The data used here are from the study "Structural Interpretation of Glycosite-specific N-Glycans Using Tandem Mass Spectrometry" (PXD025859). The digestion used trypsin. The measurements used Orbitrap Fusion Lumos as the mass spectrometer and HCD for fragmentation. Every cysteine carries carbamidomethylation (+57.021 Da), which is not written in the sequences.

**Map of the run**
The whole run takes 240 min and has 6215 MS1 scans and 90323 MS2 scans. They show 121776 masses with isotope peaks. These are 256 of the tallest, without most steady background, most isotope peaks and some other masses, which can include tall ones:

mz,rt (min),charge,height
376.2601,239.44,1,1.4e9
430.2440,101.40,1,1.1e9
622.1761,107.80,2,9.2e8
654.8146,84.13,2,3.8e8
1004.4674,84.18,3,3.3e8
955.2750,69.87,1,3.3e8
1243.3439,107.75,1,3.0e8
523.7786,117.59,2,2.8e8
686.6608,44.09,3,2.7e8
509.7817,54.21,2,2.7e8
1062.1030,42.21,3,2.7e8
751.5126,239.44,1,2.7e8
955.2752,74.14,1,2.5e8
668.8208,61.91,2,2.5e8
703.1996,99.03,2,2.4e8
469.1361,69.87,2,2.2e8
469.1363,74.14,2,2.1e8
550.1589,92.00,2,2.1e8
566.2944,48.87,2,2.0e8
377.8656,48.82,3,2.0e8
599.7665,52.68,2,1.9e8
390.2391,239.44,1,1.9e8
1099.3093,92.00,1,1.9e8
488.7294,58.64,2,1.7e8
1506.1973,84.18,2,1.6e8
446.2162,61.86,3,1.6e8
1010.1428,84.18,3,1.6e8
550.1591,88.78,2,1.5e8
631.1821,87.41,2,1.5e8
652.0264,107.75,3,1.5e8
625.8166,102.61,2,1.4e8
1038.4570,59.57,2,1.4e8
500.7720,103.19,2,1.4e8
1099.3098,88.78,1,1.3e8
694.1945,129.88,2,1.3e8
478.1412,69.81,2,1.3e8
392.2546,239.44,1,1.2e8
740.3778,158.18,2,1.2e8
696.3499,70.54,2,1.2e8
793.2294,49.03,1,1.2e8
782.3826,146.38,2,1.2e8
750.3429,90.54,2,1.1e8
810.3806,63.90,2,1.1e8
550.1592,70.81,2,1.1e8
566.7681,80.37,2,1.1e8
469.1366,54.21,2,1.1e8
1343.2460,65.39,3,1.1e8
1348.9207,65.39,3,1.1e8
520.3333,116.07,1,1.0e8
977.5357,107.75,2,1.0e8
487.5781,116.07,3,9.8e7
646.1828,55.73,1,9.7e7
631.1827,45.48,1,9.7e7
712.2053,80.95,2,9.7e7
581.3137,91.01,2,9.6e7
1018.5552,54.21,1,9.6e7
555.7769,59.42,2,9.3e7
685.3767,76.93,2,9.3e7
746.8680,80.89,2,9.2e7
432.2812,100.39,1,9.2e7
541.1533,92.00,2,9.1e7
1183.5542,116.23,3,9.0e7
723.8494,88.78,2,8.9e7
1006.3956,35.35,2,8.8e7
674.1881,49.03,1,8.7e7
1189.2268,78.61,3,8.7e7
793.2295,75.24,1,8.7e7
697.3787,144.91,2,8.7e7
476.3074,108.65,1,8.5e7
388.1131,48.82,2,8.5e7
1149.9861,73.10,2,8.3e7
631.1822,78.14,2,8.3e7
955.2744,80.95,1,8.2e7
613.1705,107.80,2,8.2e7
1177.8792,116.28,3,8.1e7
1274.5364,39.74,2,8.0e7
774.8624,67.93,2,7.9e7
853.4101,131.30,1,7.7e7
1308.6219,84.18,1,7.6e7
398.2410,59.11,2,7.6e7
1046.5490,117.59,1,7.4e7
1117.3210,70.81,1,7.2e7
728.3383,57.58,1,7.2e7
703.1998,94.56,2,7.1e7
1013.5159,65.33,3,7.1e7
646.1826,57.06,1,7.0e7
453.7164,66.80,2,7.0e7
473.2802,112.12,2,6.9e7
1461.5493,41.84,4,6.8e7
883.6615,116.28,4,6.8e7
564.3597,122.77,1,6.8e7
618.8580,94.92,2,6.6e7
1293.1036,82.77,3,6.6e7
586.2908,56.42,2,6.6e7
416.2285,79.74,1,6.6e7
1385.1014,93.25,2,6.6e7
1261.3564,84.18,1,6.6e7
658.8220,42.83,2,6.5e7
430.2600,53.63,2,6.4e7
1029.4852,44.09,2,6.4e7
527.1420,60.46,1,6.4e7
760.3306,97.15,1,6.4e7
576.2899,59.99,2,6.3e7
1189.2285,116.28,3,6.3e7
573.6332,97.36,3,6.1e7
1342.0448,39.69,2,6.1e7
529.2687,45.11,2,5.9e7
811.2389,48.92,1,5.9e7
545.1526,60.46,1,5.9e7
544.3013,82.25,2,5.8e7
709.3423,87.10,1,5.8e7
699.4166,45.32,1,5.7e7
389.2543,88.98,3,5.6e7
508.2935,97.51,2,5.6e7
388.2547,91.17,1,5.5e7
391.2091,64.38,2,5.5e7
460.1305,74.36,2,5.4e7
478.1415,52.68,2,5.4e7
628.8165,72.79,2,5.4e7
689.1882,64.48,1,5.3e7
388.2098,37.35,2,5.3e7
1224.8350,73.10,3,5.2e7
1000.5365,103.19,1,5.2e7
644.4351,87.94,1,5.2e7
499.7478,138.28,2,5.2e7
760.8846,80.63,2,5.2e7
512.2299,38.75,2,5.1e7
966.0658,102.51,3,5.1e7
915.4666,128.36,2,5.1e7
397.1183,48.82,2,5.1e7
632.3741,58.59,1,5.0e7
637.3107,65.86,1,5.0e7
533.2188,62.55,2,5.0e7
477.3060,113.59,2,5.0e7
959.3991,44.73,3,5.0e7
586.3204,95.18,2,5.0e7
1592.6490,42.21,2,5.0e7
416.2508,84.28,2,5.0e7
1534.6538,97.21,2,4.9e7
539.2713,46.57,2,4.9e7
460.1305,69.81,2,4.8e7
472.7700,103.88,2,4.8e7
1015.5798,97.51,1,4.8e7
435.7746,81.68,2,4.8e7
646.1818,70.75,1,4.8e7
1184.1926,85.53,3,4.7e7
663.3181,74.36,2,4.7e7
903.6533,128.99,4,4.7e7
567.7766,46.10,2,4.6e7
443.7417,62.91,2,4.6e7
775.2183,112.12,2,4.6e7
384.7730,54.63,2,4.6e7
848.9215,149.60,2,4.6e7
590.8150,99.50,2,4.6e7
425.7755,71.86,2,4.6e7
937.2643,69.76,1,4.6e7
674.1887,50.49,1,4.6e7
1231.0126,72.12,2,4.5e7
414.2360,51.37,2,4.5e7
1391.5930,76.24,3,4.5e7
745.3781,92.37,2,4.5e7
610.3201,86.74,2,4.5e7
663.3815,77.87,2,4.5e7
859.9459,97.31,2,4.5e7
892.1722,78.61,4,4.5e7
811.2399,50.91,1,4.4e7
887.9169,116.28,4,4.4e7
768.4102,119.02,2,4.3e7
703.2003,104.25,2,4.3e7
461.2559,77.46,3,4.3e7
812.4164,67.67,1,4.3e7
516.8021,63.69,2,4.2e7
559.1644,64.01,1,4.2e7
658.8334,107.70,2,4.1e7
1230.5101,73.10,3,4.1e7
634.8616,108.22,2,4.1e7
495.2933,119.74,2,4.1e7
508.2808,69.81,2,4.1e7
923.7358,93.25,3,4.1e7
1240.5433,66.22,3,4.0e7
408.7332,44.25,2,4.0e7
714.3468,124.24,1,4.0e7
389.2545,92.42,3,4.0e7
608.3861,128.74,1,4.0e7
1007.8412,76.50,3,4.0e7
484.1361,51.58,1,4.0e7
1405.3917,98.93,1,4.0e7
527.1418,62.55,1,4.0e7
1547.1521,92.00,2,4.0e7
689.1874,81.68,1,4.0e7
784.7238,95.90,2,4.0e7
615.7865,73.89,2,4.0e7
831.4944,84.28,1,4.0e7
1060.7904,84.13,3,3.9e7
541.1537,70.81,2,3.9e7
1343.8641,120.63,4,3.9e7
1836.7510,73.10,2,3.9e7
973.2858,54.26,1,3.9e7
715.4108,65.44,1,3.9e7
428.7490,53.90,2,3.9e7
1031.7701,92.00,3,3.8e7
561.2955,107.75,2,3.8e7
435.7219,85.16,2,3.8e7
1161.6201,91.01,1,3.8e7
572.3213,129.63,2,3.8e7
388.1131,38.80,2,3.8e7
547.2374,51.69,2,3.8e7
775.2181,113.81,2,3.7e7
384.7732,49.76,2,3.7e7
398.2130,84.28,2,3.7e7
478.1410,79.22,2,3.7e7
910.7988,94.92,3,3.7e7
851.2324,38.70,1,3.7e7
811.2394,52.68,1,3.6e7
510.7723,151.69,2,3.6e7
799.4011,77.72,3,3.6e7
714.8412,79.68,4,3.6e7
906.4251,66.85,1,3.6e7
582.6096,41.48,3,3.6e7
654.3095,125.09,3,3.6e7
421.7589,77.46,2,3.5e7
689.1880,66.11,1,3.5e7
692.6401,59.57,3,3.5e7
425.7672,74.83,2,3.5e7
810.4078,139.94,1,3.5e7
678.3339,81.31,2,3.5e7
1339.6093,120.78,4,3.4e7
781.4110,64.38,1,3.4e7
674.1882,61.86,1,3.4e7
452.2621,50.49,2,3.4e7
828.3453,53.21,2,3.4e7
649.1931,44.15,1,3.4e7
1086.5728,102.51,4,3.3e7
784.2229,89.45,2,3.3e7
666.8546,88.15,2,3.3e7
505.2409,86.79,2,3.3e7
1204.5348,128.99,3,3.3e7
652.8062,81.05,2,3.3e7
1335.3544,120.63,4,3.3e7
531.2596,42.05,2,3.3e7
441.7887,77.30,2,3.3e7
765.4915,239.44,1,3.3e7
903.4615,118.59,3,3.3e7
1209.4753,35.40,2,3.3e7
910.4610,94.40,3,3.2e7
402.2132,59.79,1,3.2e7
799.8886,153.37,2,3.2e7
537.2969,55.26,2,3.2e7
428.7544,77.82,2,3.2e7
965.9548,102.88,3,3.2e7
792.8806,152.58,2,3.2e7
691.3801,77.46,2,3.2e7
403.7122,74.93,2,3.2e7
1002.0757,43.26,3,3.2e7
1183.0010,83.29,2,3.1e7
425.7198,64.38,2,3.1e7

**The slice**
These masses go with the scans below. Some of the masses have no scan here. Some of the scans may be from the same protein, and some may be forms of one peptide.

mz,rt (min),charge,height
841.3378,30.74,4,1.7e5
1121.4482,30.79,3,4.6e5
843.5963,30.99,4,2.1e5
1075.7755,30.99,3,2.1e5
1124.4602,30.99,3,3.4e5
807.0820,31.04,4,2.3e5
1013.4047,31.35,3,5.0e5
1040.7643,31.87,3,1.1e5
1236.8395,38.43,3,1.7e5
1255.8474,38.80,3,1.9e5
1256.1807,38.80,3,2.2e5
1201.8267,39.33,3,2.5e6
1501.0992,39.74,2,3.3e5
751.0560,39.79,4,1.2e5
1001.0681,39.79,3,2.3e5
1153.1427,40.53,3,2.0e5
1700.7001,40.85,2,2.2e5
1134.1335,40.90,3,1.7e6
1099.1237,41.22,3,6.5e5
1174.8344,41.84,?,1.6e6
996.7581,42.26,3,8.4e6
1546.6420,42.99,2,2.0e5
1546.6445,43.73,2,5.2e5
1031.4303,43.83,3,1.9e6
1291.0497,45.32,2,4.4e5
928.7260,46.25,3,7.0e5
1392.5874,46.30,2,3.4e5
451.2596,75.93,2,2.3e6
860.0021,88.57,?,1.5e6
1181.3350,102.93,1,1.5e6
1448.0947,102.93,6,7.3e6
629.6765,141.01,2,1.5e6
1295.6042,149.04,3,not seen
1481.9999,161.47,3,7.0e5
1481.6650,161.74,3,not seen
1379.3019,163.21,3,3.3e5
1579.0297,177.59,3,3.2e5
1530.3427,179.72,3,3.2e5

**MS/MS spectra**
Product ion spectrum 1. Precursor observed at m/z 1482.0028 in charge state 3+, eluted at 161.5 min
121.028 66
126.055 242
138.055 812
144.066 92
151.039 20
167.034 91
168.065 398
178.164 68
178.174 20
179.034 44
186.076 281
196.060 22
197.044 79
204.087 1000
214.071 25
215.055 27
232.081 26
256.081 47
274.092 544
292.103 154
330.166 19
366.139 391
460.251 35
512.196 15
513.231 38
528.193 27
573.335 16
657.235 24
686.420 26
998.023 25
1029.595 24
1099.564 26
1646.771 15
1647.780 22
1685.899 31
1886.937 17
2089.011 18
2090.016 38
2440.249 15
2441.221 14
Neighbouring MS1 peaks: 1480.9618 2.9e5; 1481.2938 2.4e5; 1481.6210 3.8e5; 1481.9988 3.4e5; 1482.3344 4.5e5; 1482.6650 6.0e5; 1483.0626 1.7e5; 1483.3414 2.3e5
Interpretation: no reliable match

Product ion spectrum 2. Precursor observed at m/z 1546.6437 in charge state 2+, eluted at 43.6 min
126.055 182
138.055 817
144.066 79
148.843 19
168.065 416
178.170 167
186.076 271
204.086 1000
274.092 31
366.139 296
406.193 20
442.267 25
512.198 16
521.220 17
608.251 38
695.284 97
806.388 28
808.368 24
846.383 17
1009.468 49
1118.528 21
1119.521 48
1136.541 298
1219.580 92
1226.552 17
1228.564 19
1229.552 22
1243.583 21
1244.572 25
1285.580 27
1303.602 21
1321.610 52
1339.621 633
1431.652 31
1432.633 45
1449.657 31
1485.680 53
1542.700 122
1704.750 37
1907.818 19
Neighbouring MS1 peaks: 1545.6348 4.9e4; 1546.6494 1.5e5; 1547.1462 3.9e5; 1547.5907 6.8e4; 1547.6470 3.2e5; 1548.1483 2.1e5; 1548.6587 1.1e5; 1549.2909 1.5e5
Interpretation: ITNISSDDSGK carrying about 1956 Da of N-glycan of unsettled composition (prob. 90%)
Protein: BDNF/NT-3 growth factors receptor (Ntrk2, P15209)
Peak identities: 406.193 y4; 521.220 y5; 608.251 y6; 695.284 y7; 808.368 y8; 442.267 b4; 846.383 b8; 138.055 HexNAc fragment oxonium; 144.066 HexNAc fragment oxonium; 168.065 HexNAc-2H2O oxonium; 186.076 HexNAc-H2O oxonium; 204.086 HexNAc oxonium; 366.139 HexHexNAc oxonium; 512.198 HexHexNAcFuc oxonium; 1136.541 Y0; 1339.621 Y1; 1485.680 Y1+Fuc; 1542.700 Y2; 1704.750 Y3

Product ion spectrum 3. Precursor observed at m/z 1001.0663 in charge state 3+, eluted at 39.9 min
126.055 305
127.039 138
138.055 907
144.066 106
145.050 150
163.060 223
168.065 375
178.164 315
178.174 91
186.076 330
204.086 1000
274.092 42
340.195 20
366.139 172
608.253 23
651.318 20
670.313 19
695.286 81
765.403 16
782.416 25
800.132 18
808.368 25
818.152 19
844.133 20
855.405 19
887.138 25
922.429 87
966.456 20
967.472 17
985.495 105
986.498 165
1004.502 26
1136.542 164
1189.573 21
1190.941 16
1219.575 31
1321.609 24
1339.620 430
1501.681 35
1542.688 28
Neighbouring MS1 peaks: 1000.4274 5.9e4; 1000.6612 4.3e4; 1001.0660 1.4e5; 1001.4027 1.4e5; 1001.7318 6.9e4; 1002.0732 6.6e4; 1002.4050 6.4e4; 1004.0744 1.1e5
Interpretation: ITN[Glycan:HexNAc2Hex9]ISSDDSGK (prob. 90%)
Protein: BDNF/NT-3 growth factors receptor (Ntrk2, P15209)
Peak identities: 608.253 y6; 695.286 y7; 808.368 y8; 922.429 y9; 138.055 HexNAc fragment oxonium; 144.066 HexNAc fragment oxonium; 168.065 HexNAc-2H2O oxonium; 186.076 HexNAc-H2O oxonium; 204.086 HexNAc oxonium; 366.139 HexHexNAc oxonium; 670.313 Y1^2; 1136.542 Y0; 1339.620 Y1; 1542.688 Y2

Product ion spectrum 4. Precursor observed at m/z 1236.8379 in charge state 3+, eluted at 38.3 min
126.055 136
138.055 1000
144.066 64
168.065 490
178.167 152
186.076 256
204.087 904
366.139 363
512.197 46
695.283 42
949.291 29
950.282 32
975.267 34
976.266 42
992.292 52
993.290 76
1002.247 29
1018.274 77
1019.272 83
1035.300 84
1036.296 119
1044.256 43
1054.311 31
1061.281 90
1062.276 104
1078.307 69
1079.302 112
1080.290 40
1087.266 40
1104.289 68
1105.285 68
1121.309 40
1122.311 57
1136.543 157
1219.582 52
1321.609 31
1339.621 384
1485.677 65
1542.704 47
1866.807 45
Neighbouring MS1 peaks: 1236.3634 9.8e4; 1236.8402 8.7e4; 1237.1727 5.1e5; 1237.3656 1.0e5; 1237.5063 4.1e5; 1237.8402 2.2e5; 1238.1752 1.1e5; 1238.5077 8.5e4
Interpretation: none found

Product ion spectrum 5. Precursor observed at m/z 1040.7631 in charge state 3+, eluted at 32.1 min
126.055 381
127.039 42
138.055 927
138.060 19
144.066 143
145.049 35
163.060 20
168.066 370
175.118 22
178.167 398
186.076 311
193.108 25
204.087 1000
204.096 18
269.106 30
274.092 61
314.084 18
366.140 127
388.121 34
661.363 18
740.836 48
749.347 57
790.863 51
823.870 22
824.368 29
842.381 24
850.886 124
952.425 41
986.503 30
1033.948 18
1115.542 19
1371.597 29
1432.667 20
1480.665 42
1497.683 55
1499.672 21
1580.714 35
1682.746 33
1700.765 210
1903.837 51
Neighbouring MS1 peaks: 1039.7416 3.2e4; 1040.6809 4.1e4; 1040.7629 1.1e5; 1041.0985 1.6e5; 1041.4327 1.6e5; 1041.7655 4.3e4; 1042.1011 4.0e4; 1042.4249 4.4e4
Interpretation: HMNETSHTQGSLR carrying about 1623 Da of N-glycan of unsettled composition (prob. 90%)
Protein: BDNF/NT-3 growth factors receptor (Ntrk2, P15209)
Peak identities: 175.118 y1; 661.363 y6; 986.503 y9; 1115.542 y10; 269.106 b2; 138.055 HexNAc fragment oxonium; 144.066 HexNAc fragment oxonium; 168.066 HexNAc-2H2O oxonium; 186.076 HexNAc-H2O oxonium; 204.087 HexNAc oxonium; 366.140 HexHexNAc oxonium; 749.347 Y0^2; 850.886 Y1^2; 952.425 Y2^2; 1497.683 Y0; 1700.765 Y1; 1903.837 Y2

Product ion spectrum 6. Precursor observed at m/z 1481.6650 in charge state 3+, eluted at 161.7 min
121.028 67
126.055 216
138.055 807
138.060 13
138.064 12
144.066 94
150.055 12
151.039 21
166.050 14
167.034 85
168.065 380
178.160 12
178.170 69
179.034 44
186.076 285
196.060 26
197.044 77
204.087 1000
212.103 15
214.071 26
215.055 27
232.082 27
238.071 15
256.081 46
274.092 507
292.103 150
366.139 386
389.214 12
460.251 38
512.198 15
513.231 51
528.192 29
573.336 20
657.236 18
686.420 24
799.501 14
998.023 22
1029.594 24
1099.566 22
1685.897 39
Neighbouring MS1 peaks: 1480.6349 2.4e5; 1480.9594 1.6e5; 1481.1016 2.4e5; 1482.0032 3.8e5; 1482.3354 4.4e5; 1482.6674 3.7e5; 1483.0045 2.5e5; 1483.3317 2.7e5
Interpretation: not identified

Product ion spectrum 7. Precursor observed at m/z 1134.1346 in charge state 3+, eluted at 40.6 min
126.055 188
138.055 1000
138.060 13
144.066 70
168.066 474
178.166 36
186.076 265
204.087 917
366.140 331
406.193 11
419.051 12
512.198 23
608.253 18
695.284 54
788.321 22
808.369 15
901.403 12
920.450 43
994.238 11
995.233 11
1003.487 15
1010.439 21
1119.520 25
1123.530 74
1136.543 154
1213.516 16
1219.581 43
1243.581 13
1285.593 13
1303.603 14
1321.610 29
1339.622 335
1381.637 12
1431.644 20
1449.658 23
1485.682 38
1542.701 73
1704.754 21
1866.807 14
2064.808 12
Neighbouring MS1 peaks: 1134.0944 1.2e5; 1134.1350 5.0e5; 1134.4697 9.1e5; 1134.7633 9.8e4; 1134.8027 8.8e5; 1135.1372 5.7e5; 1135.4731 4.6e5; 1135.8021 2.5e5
Interpretation: ITNISSDDSGK plus an N-glycan near 2264 Da; its composition is open (prob. 90%)
Protein: BDNF/NT-3 growth factors receptor (Ntrk2, P15209)
Peak identities: 406.193 y4; 608.253 y6; 695.284 y7; 808.369 y8; 138.055 HexNAc fragment oxonium; 144.066 HexNAc fragment oxonium; 168.066 HexNAc-2H2O oxonium; 186.076 HexNAc-H2O oxonium; 204.087 HexNAc oxonium; 366.140 HexHexNAc oxonium; 512.198 HexHexNAcFuc oxonium; 1136.543 Y0; 1339.622 Y1; 1485.682 Y1+Fuc; 1542.701 Y2; 1704.754 Y3; 1866.807 Y4

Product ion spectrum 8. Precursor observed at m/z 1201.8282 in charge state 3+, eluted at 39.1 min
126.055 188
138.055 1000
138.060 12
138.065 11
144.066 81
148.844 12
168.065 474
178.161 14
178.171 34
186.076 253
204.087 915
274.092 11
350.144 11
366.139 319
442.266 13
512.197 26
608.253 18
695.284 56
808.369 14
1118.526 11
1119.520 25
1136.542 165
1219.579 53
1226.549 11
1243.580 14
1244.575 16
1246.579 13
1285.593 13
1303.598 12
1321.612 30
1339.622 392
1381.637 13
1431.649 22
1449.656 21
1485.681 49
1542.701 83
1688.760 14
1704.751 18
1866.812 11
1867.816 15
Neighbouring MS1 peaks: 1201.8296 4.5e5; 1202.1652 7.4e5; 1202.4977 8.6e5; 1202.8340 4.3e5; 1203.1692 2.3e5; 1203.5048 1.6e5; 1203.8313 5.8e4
Interpretation: ITNISSDDSGK with an N-glycan of about 2467 Da, composition not settled (prob. 90%)
Protein: BDNF/NT-3 growth factors receptor (Ntrk2, P15209)
Peak identities: 608.253 y6; 695.284 y7; 808.369 y8; 442.266 b4; 138.055 HexNAc fragment oxonium; 144.066 HexNAc fragment oxonium; 168.065 HexNAc-2H2O oxonium; 186.076 HexNAc-H2O oxonium; 204.087 HexNAc oxonium; 366.139 HexHexNAc oxonium; 512.197 HexHexNAcFuc oxonium; 1136.542 Y0; 1339.622 Y1; 1485.681 Y1+Fuc; 1542.701 Y2; 1688.760 Y2+Fuc; 1704.751 Y3; 1866.812 Y4; 1867.816 Y4 13C

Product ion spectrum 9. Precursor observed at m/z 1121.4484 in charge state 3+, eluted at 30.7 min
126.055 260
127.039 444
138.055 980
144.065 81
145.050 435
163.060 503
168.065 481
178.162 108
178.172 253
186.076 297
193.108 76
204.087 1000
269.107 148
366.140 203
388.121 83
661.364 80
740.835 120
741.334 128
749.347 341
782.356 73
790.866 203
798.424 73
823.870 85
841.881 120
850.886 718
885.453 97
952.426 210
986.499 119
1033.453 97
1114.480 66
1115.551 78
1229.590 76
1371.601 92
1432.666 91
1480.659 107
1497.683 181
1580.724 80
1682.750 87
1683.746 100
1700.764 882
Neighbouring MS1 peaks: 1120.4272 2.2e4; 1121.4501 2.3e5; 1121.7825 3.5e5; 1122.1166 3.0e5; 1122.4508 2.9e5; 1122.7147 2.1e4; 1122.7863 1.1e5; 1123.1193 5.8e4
Interpretation: HMNETSHTQGSLR carrying about 1865 Da of N-glycan of unsettled composition (prob. 90%)
Protein: BDNF/NT-3 growth factors receptor (Ntrk2, P15209)
Peak identities: 661.364 y6; 798.424 y7; 885.453 y8; 986.499 y9; 1115.551 y10; 1229.590 y11; 269.107 b2; 138.055 HexNAc fragment oxonium; 144.065 HexNAc fragment oxonium; 168.065 HexNAc-2H2O oxonium; 186.076 HexNAc-H2O oxonium; 204.087 HexNAc oxonium; 366.140 HexHexNAc oxonium; 749.347 Y0^2; 850.886 Y1^2; 952.426 Y2^2; 1033.453 Y3^2; 1114.480 Y4^2; 1497.683 Y0; 1700.764 Y1

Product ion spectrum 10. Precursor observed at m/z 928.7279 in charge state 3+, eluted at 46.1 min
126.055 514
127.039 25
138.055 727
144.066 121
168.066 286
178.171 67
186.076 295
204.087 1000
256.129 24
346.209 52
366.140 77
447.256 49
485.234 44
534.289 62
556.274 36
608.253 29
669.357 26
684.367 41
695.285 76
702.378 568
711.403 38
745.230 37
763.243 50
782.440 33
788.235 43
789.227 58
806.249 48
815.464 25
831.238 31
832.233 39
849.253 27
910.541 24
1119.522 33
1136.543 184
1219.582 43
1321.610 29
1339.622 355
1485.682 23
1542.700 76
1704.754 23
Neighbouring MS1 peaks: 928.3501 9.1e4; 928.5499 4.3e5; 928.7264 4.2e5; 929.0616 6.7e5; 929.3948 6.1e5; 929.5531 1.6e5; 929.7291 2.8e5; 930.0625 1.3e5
Interpretation: ITN[Glycan:HexNAc5Hex3Fuc1]ISSDDSGK (prob. 90%)
Protein: BDNF/NT-3 growth factors receptor (Ntrk2, P15209)
Peak identities: 608.253 y6; 695.285 y7; 138.055 HexNAc fragment oxonium; 144.066 HexNAc fragment oxonium; 168.066 HexNAc-2H2O oxonium; 186.076 HexNAc-H2O oxonium; 204.087 HexNAc oxonium; 366.140 HexHexNAc oxonium; 1136.543 Y0; 1339.622 Y1; 1485.682 Y1+Fuc; 1542.700 Y2; 1704.754 Y3

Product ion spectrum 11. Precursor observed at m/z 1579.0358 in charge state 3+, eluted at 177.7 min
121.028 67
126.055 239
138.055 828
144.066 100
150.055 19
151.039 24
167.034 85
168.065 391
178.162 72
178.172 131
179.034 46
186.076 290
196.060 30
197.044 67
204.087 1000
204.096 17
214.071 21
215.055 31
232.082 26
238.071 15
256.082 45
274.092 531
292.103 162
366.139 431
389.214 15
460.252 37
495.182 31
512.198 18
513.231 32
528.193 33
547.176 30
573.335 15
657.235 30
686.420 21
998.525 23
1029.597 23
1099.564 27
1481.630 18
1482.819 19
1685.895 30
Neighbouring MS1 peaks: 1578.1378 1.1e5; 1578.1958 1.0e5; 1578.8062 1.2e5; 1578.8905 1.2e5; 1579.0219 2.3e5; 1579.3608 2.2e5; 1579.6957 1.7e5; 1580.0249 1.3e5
Interpretation: unknown

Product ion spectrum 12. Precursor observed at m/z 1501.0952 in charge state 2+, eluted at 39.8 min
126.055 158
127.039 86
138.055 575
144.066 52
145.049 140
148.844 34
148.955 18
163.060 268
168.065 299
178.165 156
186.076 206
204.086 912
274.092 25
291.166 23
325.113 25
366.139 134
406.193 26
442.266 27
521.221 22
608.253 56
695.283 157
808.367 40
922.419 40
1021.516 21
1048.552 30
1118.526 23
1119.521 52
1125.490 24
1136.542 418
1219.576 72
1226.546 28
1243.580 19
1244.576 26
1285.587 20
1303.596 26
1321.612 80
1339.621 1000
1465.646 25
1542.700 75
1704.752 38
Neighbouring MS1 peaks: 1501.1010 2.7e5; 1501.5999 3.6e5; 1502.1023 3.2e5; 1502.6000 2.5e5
Interpretation: ITN[Glycan:HexNAc2Hex9]ISSDDSGK (prob. 90%)
Protein: BDNF/NT-3 growth factors receptor (Ntrk2, P15209)
Peak identities: 291.166 y3; 406.193 y4; 521.221 y5; 608.253 y6; 695.283 y7; 808.367 y8; 922.419 y9; 442.266 b4; 138.055 HexNAc fragment oxonium; 144.066 HexNAc fragment oxonium; 168.065 HexNAc-2H2O oxonium; 186.076 HexNAc-H2O oxonium; 204.086 HexNAc oxonium; 366.139 HexHexNAc oxonium; 1136.542 Y0; 1339.621 Y1; 1542.700 Y2; 1704.752 Y3

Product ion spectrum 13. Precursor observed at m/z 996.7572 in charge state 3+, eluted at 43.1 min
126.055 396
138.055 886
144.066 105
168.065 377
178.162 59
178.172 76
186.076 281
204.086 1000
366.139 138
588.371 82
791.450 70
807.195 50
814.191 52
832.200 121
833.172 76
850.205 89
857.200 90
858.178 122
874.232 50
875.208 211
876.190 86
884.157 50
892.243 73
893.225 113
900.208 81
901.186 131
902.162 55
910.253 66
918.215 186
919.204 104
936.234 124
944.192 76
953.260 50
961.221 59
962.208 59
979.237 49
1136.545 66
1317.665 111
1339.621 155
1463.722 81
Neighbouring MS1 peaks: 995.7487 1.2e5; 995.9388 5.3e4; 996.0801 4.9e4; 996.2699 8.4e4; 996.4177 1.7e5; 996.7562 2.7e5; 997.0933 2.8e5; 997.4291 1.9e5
Interpretation: unidentified

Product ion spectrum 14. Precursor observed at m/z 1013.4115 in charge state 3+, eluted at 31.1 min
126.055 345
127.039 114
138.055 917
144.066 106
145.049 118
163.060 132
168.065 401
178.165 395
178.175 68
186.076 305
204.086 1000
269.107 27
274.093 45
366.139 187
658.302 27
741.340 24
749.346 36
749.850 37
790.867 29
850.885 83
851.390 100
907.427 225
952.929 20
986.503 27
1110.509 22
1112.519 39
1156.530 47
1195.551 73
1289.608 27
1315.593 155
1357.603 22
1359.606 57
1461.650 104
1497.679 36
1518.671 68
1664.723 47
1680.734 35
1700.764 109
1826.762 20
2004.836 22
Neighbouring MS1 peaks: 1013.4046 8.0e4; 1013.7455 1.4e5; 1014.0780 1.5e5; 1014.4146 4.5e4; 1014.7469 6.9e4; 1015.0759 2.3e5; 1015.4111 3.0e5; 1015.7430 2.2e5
Interpretation: none found

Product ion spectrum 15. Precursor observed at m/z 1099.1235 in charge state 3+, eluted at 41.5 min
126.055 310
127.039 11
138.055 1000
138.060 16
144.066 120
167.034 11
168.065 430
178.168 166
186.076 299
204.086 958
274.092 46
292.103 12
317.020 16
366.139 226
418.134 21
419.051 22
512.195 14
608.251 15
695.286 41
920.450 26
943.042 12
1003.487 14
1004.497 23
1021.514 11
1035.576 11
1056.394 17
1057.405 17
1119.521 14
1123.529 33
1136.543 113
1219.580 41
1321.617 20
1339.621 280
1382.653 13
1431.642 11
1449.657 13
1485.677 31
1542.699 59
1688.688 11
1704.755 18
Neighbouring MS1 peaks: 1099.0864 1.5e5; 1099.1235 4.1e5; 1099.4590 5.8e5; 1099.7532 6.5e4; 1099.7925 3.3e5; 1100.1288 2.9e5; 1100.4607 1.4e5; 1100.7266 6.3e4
Interpretation: ITNISSDDSGK, glycosylated (about 2159 Da of glycan, composition uncertain) (prob. 90%)
Protein: BDNF/NT-3 growth factors receptor (Ntrk2, P15209)
Peak identities: 608.251 y6; 695.286 y7; 138.055 HexNAc fragment oxonium; 144.066 HexNAc fragment oxonium; 168.065 HexNAc-2H2O oxonium; 186.076 HexNAc-H2O oxonium; 204.086 HexNAc oxonium; 366.139 HexHexNAc oxonium; 512.195 HexHexNAcFuc oxonium; 1136.543 Y0; 1339.621 Y1; 1485.677 Y1+Fuc; 1542.699 Y2; 1704.755 Y3

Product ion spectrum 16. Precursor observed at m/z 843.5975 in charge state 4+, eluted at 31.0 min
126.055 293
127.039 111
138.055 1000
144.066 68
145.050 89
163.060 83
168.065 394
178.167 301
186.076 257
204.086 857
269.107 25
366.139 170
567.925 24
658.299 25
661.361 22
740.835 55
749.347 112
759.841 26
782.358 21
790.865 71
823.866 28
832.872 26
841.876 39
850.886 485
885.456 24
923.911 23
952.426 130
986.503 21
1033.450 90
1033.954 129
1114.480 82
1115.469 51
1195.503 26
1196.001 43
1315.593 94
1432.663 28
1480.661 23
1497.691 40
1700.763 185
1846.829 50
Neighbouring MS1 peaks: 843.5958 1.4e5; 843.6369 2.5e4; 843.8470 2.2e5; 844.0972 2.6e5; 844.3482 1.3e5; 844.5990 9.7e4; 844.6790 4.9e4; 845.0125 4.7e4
Interpretation: HMNETSHTQGSLR with an N-glycan of about 1874 Da, composition not settled (prob. 90%)
Protein: BDNF/NT-3 growth factors receptor (Ntrk2, P15209)
Peak identities: 661.361 y6; 885.456 y8; 986.503 y9; 269.107 b2; 138.055 HexNAc fragment oxonium; 144.066 HexNAc fragment oxonium; 168.065 HexNAc-2H2O oxonium; 186.076 HexNAc-H2O oxonium; 204.086 HexNAc oxonium; 366.139 HexHexNAc oxonium; 749.347 Y0^2; 850.886 Y1^2; 923.911 Y1+Fuc^2; 952.426 Y2^2; 1033.450 Y3^2; 1114.480 Y4^2; 1195.503 Y5^2; 1497.691 Y0; 1700.763 Y1; 1846.829 Y1+Fuc; 1033.954 Y3^2 13C; 1196.001 Y5^2 13C

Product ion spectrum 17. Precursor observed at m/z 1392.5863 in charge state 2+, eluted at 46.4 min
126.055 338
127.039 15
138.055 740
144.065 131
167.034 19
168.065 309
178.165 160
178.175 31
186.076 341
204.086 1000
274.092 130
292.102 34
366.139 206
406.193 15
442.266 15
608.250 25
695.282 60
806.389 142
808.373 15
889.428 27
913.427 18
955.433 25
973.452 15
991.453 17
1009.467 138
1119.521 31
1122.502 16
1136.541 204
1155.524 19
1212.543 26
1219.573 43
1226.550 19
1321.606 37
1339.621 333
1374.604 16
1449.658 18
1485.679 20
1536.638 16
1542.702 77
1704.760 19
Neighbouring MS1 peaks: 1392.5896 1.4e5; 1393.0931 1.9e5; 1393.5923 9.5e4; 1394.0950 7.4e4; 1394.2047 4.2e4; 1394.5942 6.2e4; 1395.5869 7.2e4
Interpretation: ITNISSDDSGK plus an N-glycan near 1648 Da; its composition is open (prob. 90%)
Protein: BDNF/NT-3 growth factors receptor (Ntrk2, P15209)
Peak identities: 406.193 y4; 608.250 y6; 695.282 y7; 808.373 y8; 442.266 b4; 138.055 HexNAc fragment oxonium; 144.065 HexNAc fragment oxonium; 168.065 HexNAc-2H2O oxonium; 186.076 HexNAc-H2O oxonium; 204.086 HexNAc oxonium; 366.139 HexHexNAc oxonium; 1136.541 Y0; 1339.621 Y1; 1485.679 Y1+Fuc; 1542.702 Y2; 1704.760 Y3

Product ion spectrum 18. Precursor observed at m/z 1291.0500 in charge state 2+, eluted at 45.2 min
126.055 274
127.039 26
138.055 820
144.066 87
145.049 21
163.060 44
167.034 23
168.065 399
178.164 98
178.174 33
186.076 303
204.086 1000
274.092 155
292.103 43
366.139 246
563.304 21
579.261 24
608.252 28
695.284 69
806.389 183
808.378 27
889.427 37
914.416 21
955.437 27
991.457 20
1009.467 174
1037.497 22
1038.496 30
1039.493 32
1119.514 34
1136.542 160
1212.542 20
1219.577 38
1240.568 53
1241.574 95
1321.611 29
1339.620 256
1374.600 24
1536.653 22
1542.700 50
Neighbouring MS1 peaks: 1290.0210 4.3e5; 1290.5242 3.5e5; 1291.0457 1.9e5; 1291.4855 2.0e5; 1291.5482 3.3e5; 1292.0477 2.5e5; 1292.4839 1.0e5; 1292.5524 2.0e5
Interpretation: ITNISSDDSGK plus an N-glycan near 1445 Da; its composition is open (prob. 90%)
Protein: BDNF/NT-3 growth factors receptor (Ntrk2, P15209)
Peak identities: 608.252 y6; 695.284 y7; 808.378 y8; 138.055 HexNAc fragment oxonium; 144.066 HexNAc fragment oxonium; 168.065 HexNAc-2H2O oxonium; 186.076 HexNAc-H2O oxonium; 204.086 HexNAc oxonium; 366.139 HexHexNAc oxonium; 1136.542 Y0; 1339.620 Y1; 1542.700 Y2

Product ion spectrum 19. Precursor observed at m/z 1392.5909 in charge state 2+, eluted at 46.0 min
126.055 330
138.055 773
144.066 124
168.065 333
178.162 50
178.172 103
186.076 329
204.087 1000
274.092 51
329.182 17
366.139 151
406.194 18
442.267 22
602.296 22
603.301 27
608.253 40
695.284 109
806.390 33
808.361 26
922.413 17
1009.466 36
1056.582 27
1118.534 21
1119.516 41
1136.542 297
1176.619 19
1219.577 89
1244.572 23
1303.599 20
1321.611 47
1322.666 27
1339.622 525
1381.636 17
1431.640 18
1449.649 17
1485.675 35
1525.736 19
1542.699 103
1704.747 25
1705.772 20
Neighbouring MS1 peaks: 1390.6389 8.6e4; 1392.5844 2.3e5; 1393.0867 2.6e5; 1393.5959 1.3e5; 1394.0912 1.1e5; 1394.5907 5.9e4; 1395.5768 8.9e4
Interpretation: ITNISSDDSGK carrying about 1648 Da of N-glycan of unsettled composition (prob. 90%)
Protein: BDNF/NT-3 growth factors receptor (Ntrk2, P15209)
Peak identities: 406.194 y4; 608.253 y6; 695.284 y7; 922.413 y9; 329.182 b3; 442.267 b4; 138.055 HexNAc fragment oxonium; 144.066 HexNAc fragment oxonium; 168.065 HexNAc-2H2O oxonium; 186.076 HexNAc-H2O oxonium; 204.087 HexNAc oxonium; 366.139 HexHexNAc oxonium; 1136.542 Y0; 1339.622 Y1; 1485.675 Y1+Fuc; 1542.699 Y2; 1704.747 Y3

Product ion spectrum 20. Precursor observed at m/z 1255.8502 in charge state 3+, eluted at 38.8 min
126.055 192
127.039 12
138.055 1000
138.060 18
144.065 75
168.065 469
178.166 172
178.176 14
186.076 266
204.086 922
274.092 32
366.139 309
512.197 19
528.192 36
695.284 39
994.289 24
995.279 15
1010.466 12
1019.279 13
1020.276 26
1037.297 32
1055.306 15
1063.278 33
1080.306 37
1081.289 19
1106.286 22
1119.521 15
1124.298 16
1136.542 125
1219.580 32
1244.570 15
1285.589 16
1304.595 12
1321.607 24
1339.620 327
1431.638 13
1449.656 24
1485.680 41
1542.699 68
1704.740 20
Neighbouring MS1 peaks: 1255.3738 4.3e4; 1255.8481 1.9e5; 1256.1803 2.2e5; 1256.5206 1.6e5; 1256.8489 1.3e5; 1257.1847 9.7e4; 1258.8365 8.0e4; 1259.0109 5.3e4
Interpretation: unassigned

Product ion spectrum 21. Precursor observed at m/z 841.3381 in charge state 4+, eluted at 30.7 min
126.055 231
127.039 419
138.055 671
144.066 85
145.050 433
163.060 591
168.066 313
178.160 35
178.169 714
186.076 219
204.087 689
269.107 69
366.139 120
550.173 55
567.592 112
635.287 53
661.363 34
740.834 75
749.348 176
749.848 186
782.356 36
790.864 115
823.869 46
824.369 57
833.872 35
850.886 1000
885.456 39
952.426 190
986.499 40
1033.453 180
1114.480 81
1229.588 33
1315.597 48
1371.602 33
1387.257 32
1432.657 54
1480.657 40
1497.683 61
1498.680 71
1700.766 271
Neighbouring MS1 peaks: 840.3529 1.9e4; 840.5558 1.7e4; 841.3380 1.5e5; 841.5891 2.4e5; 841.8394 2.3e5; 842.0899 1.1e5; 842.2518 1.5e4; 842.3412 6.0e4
Interpretation: HMN[Glycan:HexNAc2Hex9]ETSHTQGSLR (prob. 90%)
Protein: BDNF/NT-3 growth factors receptor (Ntrk2, P15209)
Peak identities: 661.363 y6; 885.456 y8; 986.499 y9; 1229.588 y11; 269.107 b2; 138.055 HexNAc fragment oxonium; 144.066 HexNAc fragment oxonium; 168.066 HexNAc-2H2O oxonium; 186.076 HexNAc-H2O oxonium; 204.087 HexNAc oxonium; 366.139 HexHexNAc oxonium; 567.592 Y1^3; 635.287 Y2^3; 749.348 Y0^2; 850.886 Y1^2; 952.426 Y2^2; 1033.453 Y3^2; 1114.480 Y4^2; 1497.683 Y0; 1700.766 Y1; 749.848 Y0^2 13C; 1498.680 Y0 13C

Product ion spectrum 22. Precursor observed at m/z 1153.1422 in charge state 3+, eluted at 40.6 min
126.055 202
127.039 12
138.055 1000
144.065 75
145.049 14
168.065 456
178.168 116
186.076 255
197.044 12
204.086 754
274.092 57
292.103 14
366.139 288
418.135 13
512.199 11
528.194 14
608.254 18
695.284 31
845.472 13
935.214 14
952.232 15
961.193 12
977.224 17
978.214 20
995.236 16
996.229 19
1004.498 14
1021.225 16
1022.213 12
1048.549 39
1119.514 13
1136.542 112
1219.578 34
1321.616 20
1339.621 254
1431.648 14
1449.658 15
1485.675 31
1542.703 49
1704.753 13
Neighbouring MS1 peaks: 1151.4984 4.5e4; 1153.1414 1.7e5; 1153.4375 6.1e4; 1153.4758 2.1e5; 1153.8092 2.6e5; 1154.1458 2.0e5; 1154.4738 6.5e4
Interpretation: ITNISSDDSGK with an N-glycan of about 2321 Da, composition not settled (prob. 90%)
Protein: BDNF/NT-3 growth factors receptor (Ntrk2, P15209)
Peak identities: 608.254 y6; 695.284 y7; 138.055 HexNAc fragment oxonium; 144.065 HexNAc fragment oxonium; 168.065 HexNAc-2H2O oxonium; 186.076 HexNAc-H2O oxonium; 204.086 HexNAc oxonium; 366.139 HexHexNAc oxonium; 512.199 HexHexNAcFuc oxonium; 528.194 Hex2HexNAc oxonium; 1136.542 Y0; 1339.621 Y1; 1485.675 Y1+Fuc; 1542.703 Y2; 1704.753 Y3

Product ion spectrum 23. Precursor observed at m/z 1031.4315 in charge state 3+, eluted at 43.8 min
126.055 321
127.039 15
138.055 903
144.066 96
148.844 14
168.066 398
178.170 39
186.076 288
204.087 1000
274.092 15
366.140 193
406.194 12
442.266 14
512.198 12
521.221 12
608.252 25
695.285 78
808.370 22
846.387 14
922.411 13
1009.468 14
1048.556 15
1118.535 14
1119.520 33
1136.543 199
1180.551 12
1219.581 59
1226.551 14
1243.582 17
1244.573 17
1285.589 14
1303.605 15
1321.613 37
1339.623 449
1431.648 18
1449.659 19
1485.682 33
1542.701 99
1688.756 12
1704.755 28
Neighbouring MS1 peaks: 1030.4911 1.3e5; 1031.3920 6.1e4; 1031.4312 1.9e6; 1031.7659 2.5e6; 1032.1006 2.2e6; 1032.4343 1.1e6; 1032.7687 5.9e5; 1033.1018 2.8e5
Interpretation: ITNISSDDSGK, glycosylated (about 1956 Da of glycan, composition uncertain) (prob. 90%)
Protein: BDNF/NT-3 growth factors receptor (Ntrk2, P15209)
Peak identities: 406.194 y4; 521.221 y5; 608.252 y6; 695.285 y7; 808.370 y8; 922.411 y9; 442.266 b4; 846.387 b8; 138.055 HexNAc fragment oxonium; 144.066 HexNAc fragment oxonium; 168.066 HexNAc-2H2O oxonium; 186.076 HexNAc-H2O oxonium; 204.087 HexNAc oxonium; 366.140 HexHexNAc oxonium; 512.198 HexHexNAcFuc oxonium; 1136.543 Y0; 1339.623 Y1; 1485.682 Y1+Fuc; 1542.701 Y2; 1688.756 Y2+Fuc; 1704.755 Y3

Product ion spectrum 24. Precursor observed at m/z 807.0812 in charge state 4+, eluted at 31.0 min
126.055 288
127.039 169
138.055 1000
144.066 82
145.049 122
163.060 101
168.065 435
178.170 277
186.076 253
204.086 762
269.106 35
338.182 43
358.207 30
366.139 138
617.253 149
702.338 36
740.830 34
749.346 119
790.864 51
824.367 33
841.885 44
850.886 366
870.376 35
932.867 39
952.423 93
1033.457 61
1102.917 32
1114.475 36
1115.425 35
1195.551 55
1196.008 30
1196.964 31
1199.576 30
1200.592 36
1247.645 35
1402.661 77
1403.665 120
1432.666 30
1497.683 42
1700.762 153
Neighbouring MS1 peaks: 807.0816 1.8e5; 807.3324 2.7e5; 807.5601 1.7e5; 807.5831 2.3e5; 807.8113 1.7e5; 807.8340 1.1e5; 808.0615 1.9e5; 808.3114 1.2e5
Interpretation: unidentified

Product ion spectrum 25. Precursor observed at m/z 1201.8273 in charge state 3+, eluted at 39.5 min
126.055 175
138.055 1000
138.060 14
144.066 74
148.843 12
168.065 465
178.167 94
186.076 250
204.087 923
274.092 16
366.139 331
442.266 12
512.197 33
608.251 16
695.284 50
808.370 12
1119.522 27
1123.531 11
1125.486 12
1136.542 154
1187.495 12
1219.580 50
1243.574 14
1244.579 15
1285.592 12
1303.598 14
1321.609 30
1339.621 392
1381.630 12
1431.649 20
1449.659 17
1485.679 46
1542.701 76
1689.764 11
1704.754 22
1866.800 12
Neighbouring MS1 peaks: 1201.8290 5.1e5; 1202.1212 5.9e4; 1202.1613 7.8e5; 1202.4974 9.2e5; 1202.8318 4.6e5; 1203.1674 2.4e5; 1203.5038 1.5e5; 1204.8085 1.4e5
Interpretation: ITNISSDDSGK, glycosylated (about 2467 Da of glycan, composition uncertain) (prob. 90%)
Protein: BDNF/NT-3 growth factors receptor (Ntrk2, P15209)
Peak identities: 608.251 y6; 695.284 y7; 808.370 y8; 442.266 b4; 138.055 HexNAc fragment oxonium; 144.066 HexNAc fragment oxonium; 168.065 HexNAc-2H2O oxonium; 186.076 HexNAc-H2O oxonium; 204.087 HexNAc oxonium; 366.139 HexHexNAc oxonium; 512.197 HexHexNAcFuc oxonium; 1136.542 Y0; 1339.621 Y1; 1485.679 Y1+Fuc; 1542.701 Y2; 1704.754 Y3; 1866.800 Y4

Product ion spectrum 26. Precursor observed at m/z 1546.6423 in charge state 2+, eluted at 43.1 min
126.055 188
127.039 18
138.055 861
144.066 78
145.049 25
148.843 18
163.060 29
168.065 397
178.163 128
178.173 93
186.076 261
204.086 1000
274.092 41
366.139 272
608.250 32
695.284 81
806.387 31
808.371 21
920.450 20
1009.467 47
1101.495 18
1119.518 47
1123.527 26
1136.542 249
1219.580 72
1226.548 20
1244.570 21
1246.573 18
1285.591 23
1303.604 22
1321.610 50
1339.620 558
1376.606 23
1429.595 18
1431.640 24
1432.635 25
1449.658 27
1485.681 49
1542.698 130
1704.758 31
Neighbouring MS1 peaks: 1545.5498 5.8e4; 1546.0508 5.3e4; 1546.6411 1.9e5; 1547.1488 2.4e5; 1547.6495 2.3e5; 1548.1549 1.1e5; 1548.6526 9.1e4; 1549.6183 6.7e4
Interpretation: ITNISSDDSGK plus an N-glycan near 1956 Da; its composition is open (prob. 90%)
Protein: BDNF/NT-3 growth factors receptor (Ntrk2, P15209)
Peak identities: 608.250 y6; 695.284 y7; 808.371 y8; 138.055 HexNAc fragment oxonium; 144.066 HexNAc fragment oxonium; 168.065 HexNAc-2H2O oxonium; 186.076 HexNAc-H2O oxonium; 204.086 HexNAc oxonium; 366.139 HexHexNAc oxonium; 1136.542 Y0; 1339.620 Y1; 1485.681 Y1+Fuc; 1542.698 Y2; 1704.758 Y3

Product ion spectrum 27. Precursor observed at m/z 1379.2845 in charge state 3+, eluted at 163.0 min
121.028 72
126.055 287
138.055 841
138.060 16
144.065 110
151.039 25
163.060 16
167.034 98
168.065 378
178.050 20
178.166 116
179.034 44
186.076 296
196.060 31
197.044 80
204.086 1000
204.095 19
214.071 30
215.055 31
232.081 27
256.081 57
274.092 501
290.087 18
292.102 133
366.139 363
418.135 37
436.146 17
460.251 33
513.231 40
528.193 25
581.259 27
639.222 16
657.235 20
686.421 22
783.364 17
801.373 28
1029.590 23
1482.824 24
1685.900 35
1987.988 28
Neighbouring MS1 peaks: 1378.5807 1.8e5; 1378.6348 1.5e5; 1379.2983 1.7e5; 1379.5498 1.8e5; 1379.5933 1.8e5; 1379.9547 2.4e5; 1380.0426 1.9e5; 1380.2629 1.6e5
Interpretation: no confident match

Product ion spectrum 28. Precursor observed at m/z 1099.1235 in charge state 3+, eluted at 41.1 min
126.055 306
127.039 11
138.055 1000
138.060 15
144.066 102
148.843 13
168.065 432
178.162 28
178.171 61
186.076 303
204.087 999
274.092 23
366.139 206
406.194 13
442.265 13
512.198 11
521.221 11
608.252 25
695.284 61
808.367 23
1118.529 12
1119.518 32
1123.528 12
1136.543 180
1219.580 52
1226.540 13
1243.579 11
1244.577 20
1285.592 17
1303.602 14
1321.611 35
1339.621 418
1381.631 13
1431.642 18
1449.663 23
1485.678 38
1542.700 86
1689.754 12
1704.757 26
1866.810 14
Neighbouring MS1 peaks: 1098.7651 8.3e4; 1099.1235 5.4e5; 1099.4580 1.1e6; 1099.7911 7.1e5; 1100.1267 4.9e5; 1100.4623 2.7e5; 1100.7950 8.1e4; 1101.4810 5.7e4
Interpretation: ITNISSDDSGK plus an N-glycan near 2159 Da; its composition is open (prob. 90%)
Protein: BDNF/NT-3 growth factors receptor (Ntrk2, P15209)
Peak identities: 406.194 y4; 521.221 y5; 608.252 y6; 695.284 y7; 808.367 y8; 442.265 b4; 138.055 HexNAc fragment oxonium; 144.066 HexNAc fragment oxonium; 168.065 HexNAc-2H2O oxonium; 186.076 HexNAc-H2O oxonium; 204.087 HexNAc oxonium; 366.139 HexHexNAc oxonium; 512.198 HexHexNAcFuc oxonium; 1136.543 Y0; 1339.621 Y1; 1485.678 Y1+Fuc; 1542.700 Y2; 1704.757 Y3; 1866.810 Y4

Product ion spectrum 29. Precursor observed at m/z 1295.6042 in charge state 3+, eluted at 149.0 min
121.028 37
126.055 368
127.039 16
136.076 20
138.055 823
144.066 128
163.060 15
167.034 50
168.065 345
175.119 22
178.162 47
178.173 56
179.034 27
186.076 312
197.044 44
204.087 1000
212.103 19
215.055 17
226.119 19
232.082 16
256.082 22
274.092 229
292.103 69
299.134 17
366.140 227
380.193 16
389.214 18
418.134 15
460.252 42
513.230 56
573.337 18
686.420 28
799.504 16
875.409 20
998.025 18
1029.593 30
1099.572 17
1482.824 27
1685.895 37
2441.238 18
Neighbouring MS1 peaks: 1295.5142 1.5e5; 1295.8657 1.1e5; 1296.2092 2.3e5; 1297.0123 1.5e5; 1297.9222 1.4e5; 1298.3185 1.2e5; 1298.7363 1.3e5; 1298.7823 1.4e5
Interpretation: unassigned

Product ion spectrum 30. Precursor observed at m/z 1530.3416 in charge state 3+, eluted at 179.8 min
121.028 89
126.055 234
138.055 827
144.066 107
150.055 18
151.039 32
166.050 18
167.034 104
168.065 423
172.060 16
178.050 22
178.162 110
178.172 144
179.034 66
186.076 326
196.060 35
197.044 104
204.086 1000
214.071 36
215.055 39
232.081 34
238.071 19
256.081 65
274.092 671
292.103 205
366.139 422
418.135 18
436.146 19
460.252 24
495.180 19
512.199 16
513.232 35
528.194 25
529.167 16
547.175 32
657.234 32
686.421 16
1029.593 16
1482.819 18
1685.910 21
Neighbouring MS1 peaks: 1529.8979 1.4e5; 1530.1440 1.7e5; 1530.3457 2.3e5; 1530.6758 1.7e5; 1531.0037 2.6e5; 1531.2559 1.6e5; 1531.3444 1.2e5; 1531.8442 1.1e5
Interpretation: none found

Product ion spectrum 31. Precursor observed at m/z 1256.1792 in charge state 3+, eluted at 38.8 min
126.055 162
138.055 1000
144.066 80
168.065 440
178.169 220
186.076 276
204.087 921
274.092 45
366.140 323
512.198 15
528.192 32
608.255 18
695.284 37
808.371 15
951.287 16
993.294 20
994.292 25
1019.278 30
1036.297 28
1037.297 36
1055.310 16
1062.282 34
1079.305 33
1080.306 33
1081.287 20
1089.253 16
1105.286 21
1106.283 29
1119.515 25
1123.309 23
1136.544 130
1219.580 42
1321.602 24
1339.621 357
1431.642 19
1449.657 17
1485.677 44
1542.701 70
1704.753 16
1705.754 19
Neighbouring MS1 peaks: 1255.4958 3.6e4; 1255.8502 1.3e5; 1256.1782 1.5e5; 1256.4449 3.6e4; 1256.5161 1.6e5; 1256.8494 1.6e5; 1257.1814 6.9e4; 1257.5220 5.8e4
Interpretation: ITNISSDDSGK with an N-glycan of about 2629 Da, composition not settled, taking the precursor as the M+1 isotope peak (prob. 90%)
Protein: BDNF/NT-3 growth factors receptor (Ntrk2, P15209)
Peak identities: 608.255 y6; 695.284 y7; 808.371 y8; 138.055 HexNAc fragment oxonium; 144.066 HexNAc fragment oxonium; 168.065 HexNAc-2H2O oxonium; 186.076 HexNAc-H2O oxonium; 204.087 HexNAc oxonium; 366.140 HexHexNAc oxonium; 512.198 HexHexNAcFuc oxonium; 528.192 Hex2HexNAc oxonium; 1136.544 Y0; 1339.621 Y1; 1485.677 Y1+Fuc; 1542.701 Y2; 1704.753 Y3; 1705.754 Y3 13C

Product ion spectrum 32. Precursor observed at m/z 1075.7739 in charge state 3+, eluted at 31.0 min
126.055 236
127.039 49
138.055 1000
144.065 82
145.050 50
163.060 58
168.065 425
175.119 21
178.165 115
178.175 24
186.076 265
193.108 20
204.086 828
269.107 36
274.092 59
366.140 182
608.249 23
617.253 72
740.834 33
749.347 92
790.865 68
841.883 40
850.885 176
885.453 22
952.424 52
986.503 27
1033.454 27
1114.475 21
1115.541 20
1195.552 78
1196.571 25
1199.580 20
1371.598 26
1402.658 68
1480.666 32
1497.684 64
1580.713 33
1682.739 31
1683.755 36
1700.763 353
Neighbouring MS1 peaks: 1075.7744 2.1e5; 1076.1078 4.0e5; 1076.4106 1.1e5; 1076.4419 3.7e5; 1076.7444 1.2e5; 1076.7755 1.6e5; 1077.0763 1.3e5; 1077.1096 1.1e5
Interpretation: HMNETSHTQGSLR plus an N-glycan near 1728 Da; its composition is open (prob. 90%)
Protein: BDNF/NT-3 growth factors receptor (Ntrk2, P15209)
Peak identities: 175.119 y1; 885.453 y8; 986.503 y9; 1115.541 y10; 269.107 b2; 138.055 HexNAc fragment oxonium; 144.065 HexNAc fragment oxonium; 168.065 HexNAc-2H2O oxonium; 186.076 HexNAc-H2O oxonium; 204.086 HexNAc oxonium; 366.140 HexHexNAc oxonium; 749.347 Y0^2; 850.885 Y1^2; 952.424 Y2^2; 1033.454 Y3^2; 1114.475 Y4^2; 1497.684 Y0; 1700.763 Y1

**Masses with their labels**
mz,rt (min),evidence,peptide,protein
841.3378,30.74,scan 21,HMN[Glycan:HexNAc2Hex9]ETSHTQGSLR,Ntrk2
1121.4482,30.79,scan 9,"HMNETSHTQGSLR with an N-glycan of about 1865 Da, composition not settled",Ntrk2
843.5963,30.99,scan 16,"HMNETSHTQGSLR with an N-glycan of about 1874 Da, composition not settled",Ntrk2
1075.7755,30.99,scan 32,HMNETSHTQGSLR plus an N-glycan near 1728 Da; its composition is open,Ntrk2
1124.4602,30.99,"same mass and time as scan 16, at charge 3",HMNETSHTQGSLR plus an N-glycan near 1874 Da; its composition is open,Ntrk2
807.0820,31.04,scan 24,unassigned,-
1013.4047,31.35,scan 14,unassigned,-
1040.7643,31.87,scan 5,"HMNETSHTQGSLR, glycosylated (about 1623 Da of glycan, composition uncertain)",Ntrk2
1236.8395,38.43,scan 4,unassigned,-
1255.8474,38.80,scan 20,unassigned,-
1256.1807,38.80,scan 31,"ITNISSDDSGK with an N-glycan of about 2629 Da, composition not settled, taking the precursor as the M+1 isotope peak",Ntrk2
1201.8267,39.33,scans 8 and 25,ITNISSDDSGK plus an N-glycan near 2467 Da; its composition is open,Ntrk2
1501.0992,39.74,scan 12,ITN[Glycan:HexNAc2Hex9]ISSDDSGK,Ntrk2
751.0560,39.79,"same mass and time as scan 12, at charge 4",ITN[Glycan:HexNAc2Hex9]ISSDDSGK,Ntrk2
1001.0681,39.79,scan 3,ITN[Glycan:HexNAc2Hex9]ISSDDSGK,Ntrk2
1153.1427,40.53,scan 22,ITNISSDDSGK plus an N-glycan near 2321 Da; its composition is open,Ntrk2
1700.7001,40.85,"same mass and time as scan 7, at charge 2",ITNISSDDSGK plus an N-glycan near 2264 Da; its composition is open,Ntrk2
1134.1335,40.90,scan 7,"ITNISSDDSGK with an N-glycan of about 2264 Da, composition not settled",Ntrk2
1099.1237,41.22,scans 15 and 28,"ITNISSDDSGK with an N-glycan of about 2159 Da, composition not settled",Ntrk2
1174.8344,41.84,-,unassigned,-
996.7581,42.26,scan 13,unassigned,-
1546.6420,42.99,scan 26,ITNISSDDSGK plus an N-glycan near 1956 Da; its composition is open,Ntrk2
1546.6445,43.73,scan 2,"ITNISSDDSGK, glycosylated (about 1956 Da of glycan, composition uncertain)",Ntrk2
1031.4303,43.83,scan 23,ITNISSDDSGK carrying about 1956 Da of N-glycan of unsettled composition,Ntrk2
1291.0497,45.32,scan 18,ITNISSDDSGK plus an N-glycan near 1445 Da; its composition is open,Ntrk2
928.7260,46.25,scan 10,ITN[Glycan:HexNAc5Hex3Fuc1]ISSDDSGK,Ntrk2
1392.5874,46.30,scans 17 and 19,ITNISSDDSGK carrying about 1648 Da of N-glycan of unsettled composition,Ntrk2
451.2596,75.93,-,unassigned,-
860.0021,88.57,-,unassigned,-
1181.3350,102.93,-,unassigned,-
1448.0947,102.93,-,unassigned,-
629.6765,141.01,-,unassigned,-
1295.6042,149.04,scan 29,unassigned,-
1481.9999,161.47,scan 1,unassigned,-
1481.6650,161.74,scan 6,unassigned,-
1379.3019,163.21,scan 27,unassigned,-
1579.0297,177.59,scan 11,unassigned,-
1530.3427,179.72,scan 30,unassigned,-

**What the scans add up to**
- Scans 2, 3, 5, 7, 8, 9, 10, 12, 15, 16, 17, 18, 19, 21, 22, 23, 25, 26, 28, 31 and 32: 2 peptides of BDNF/NT-3 growth factors receptor (Ntrk2, P15209). These scans cover residues 239-262 of its 821 residues.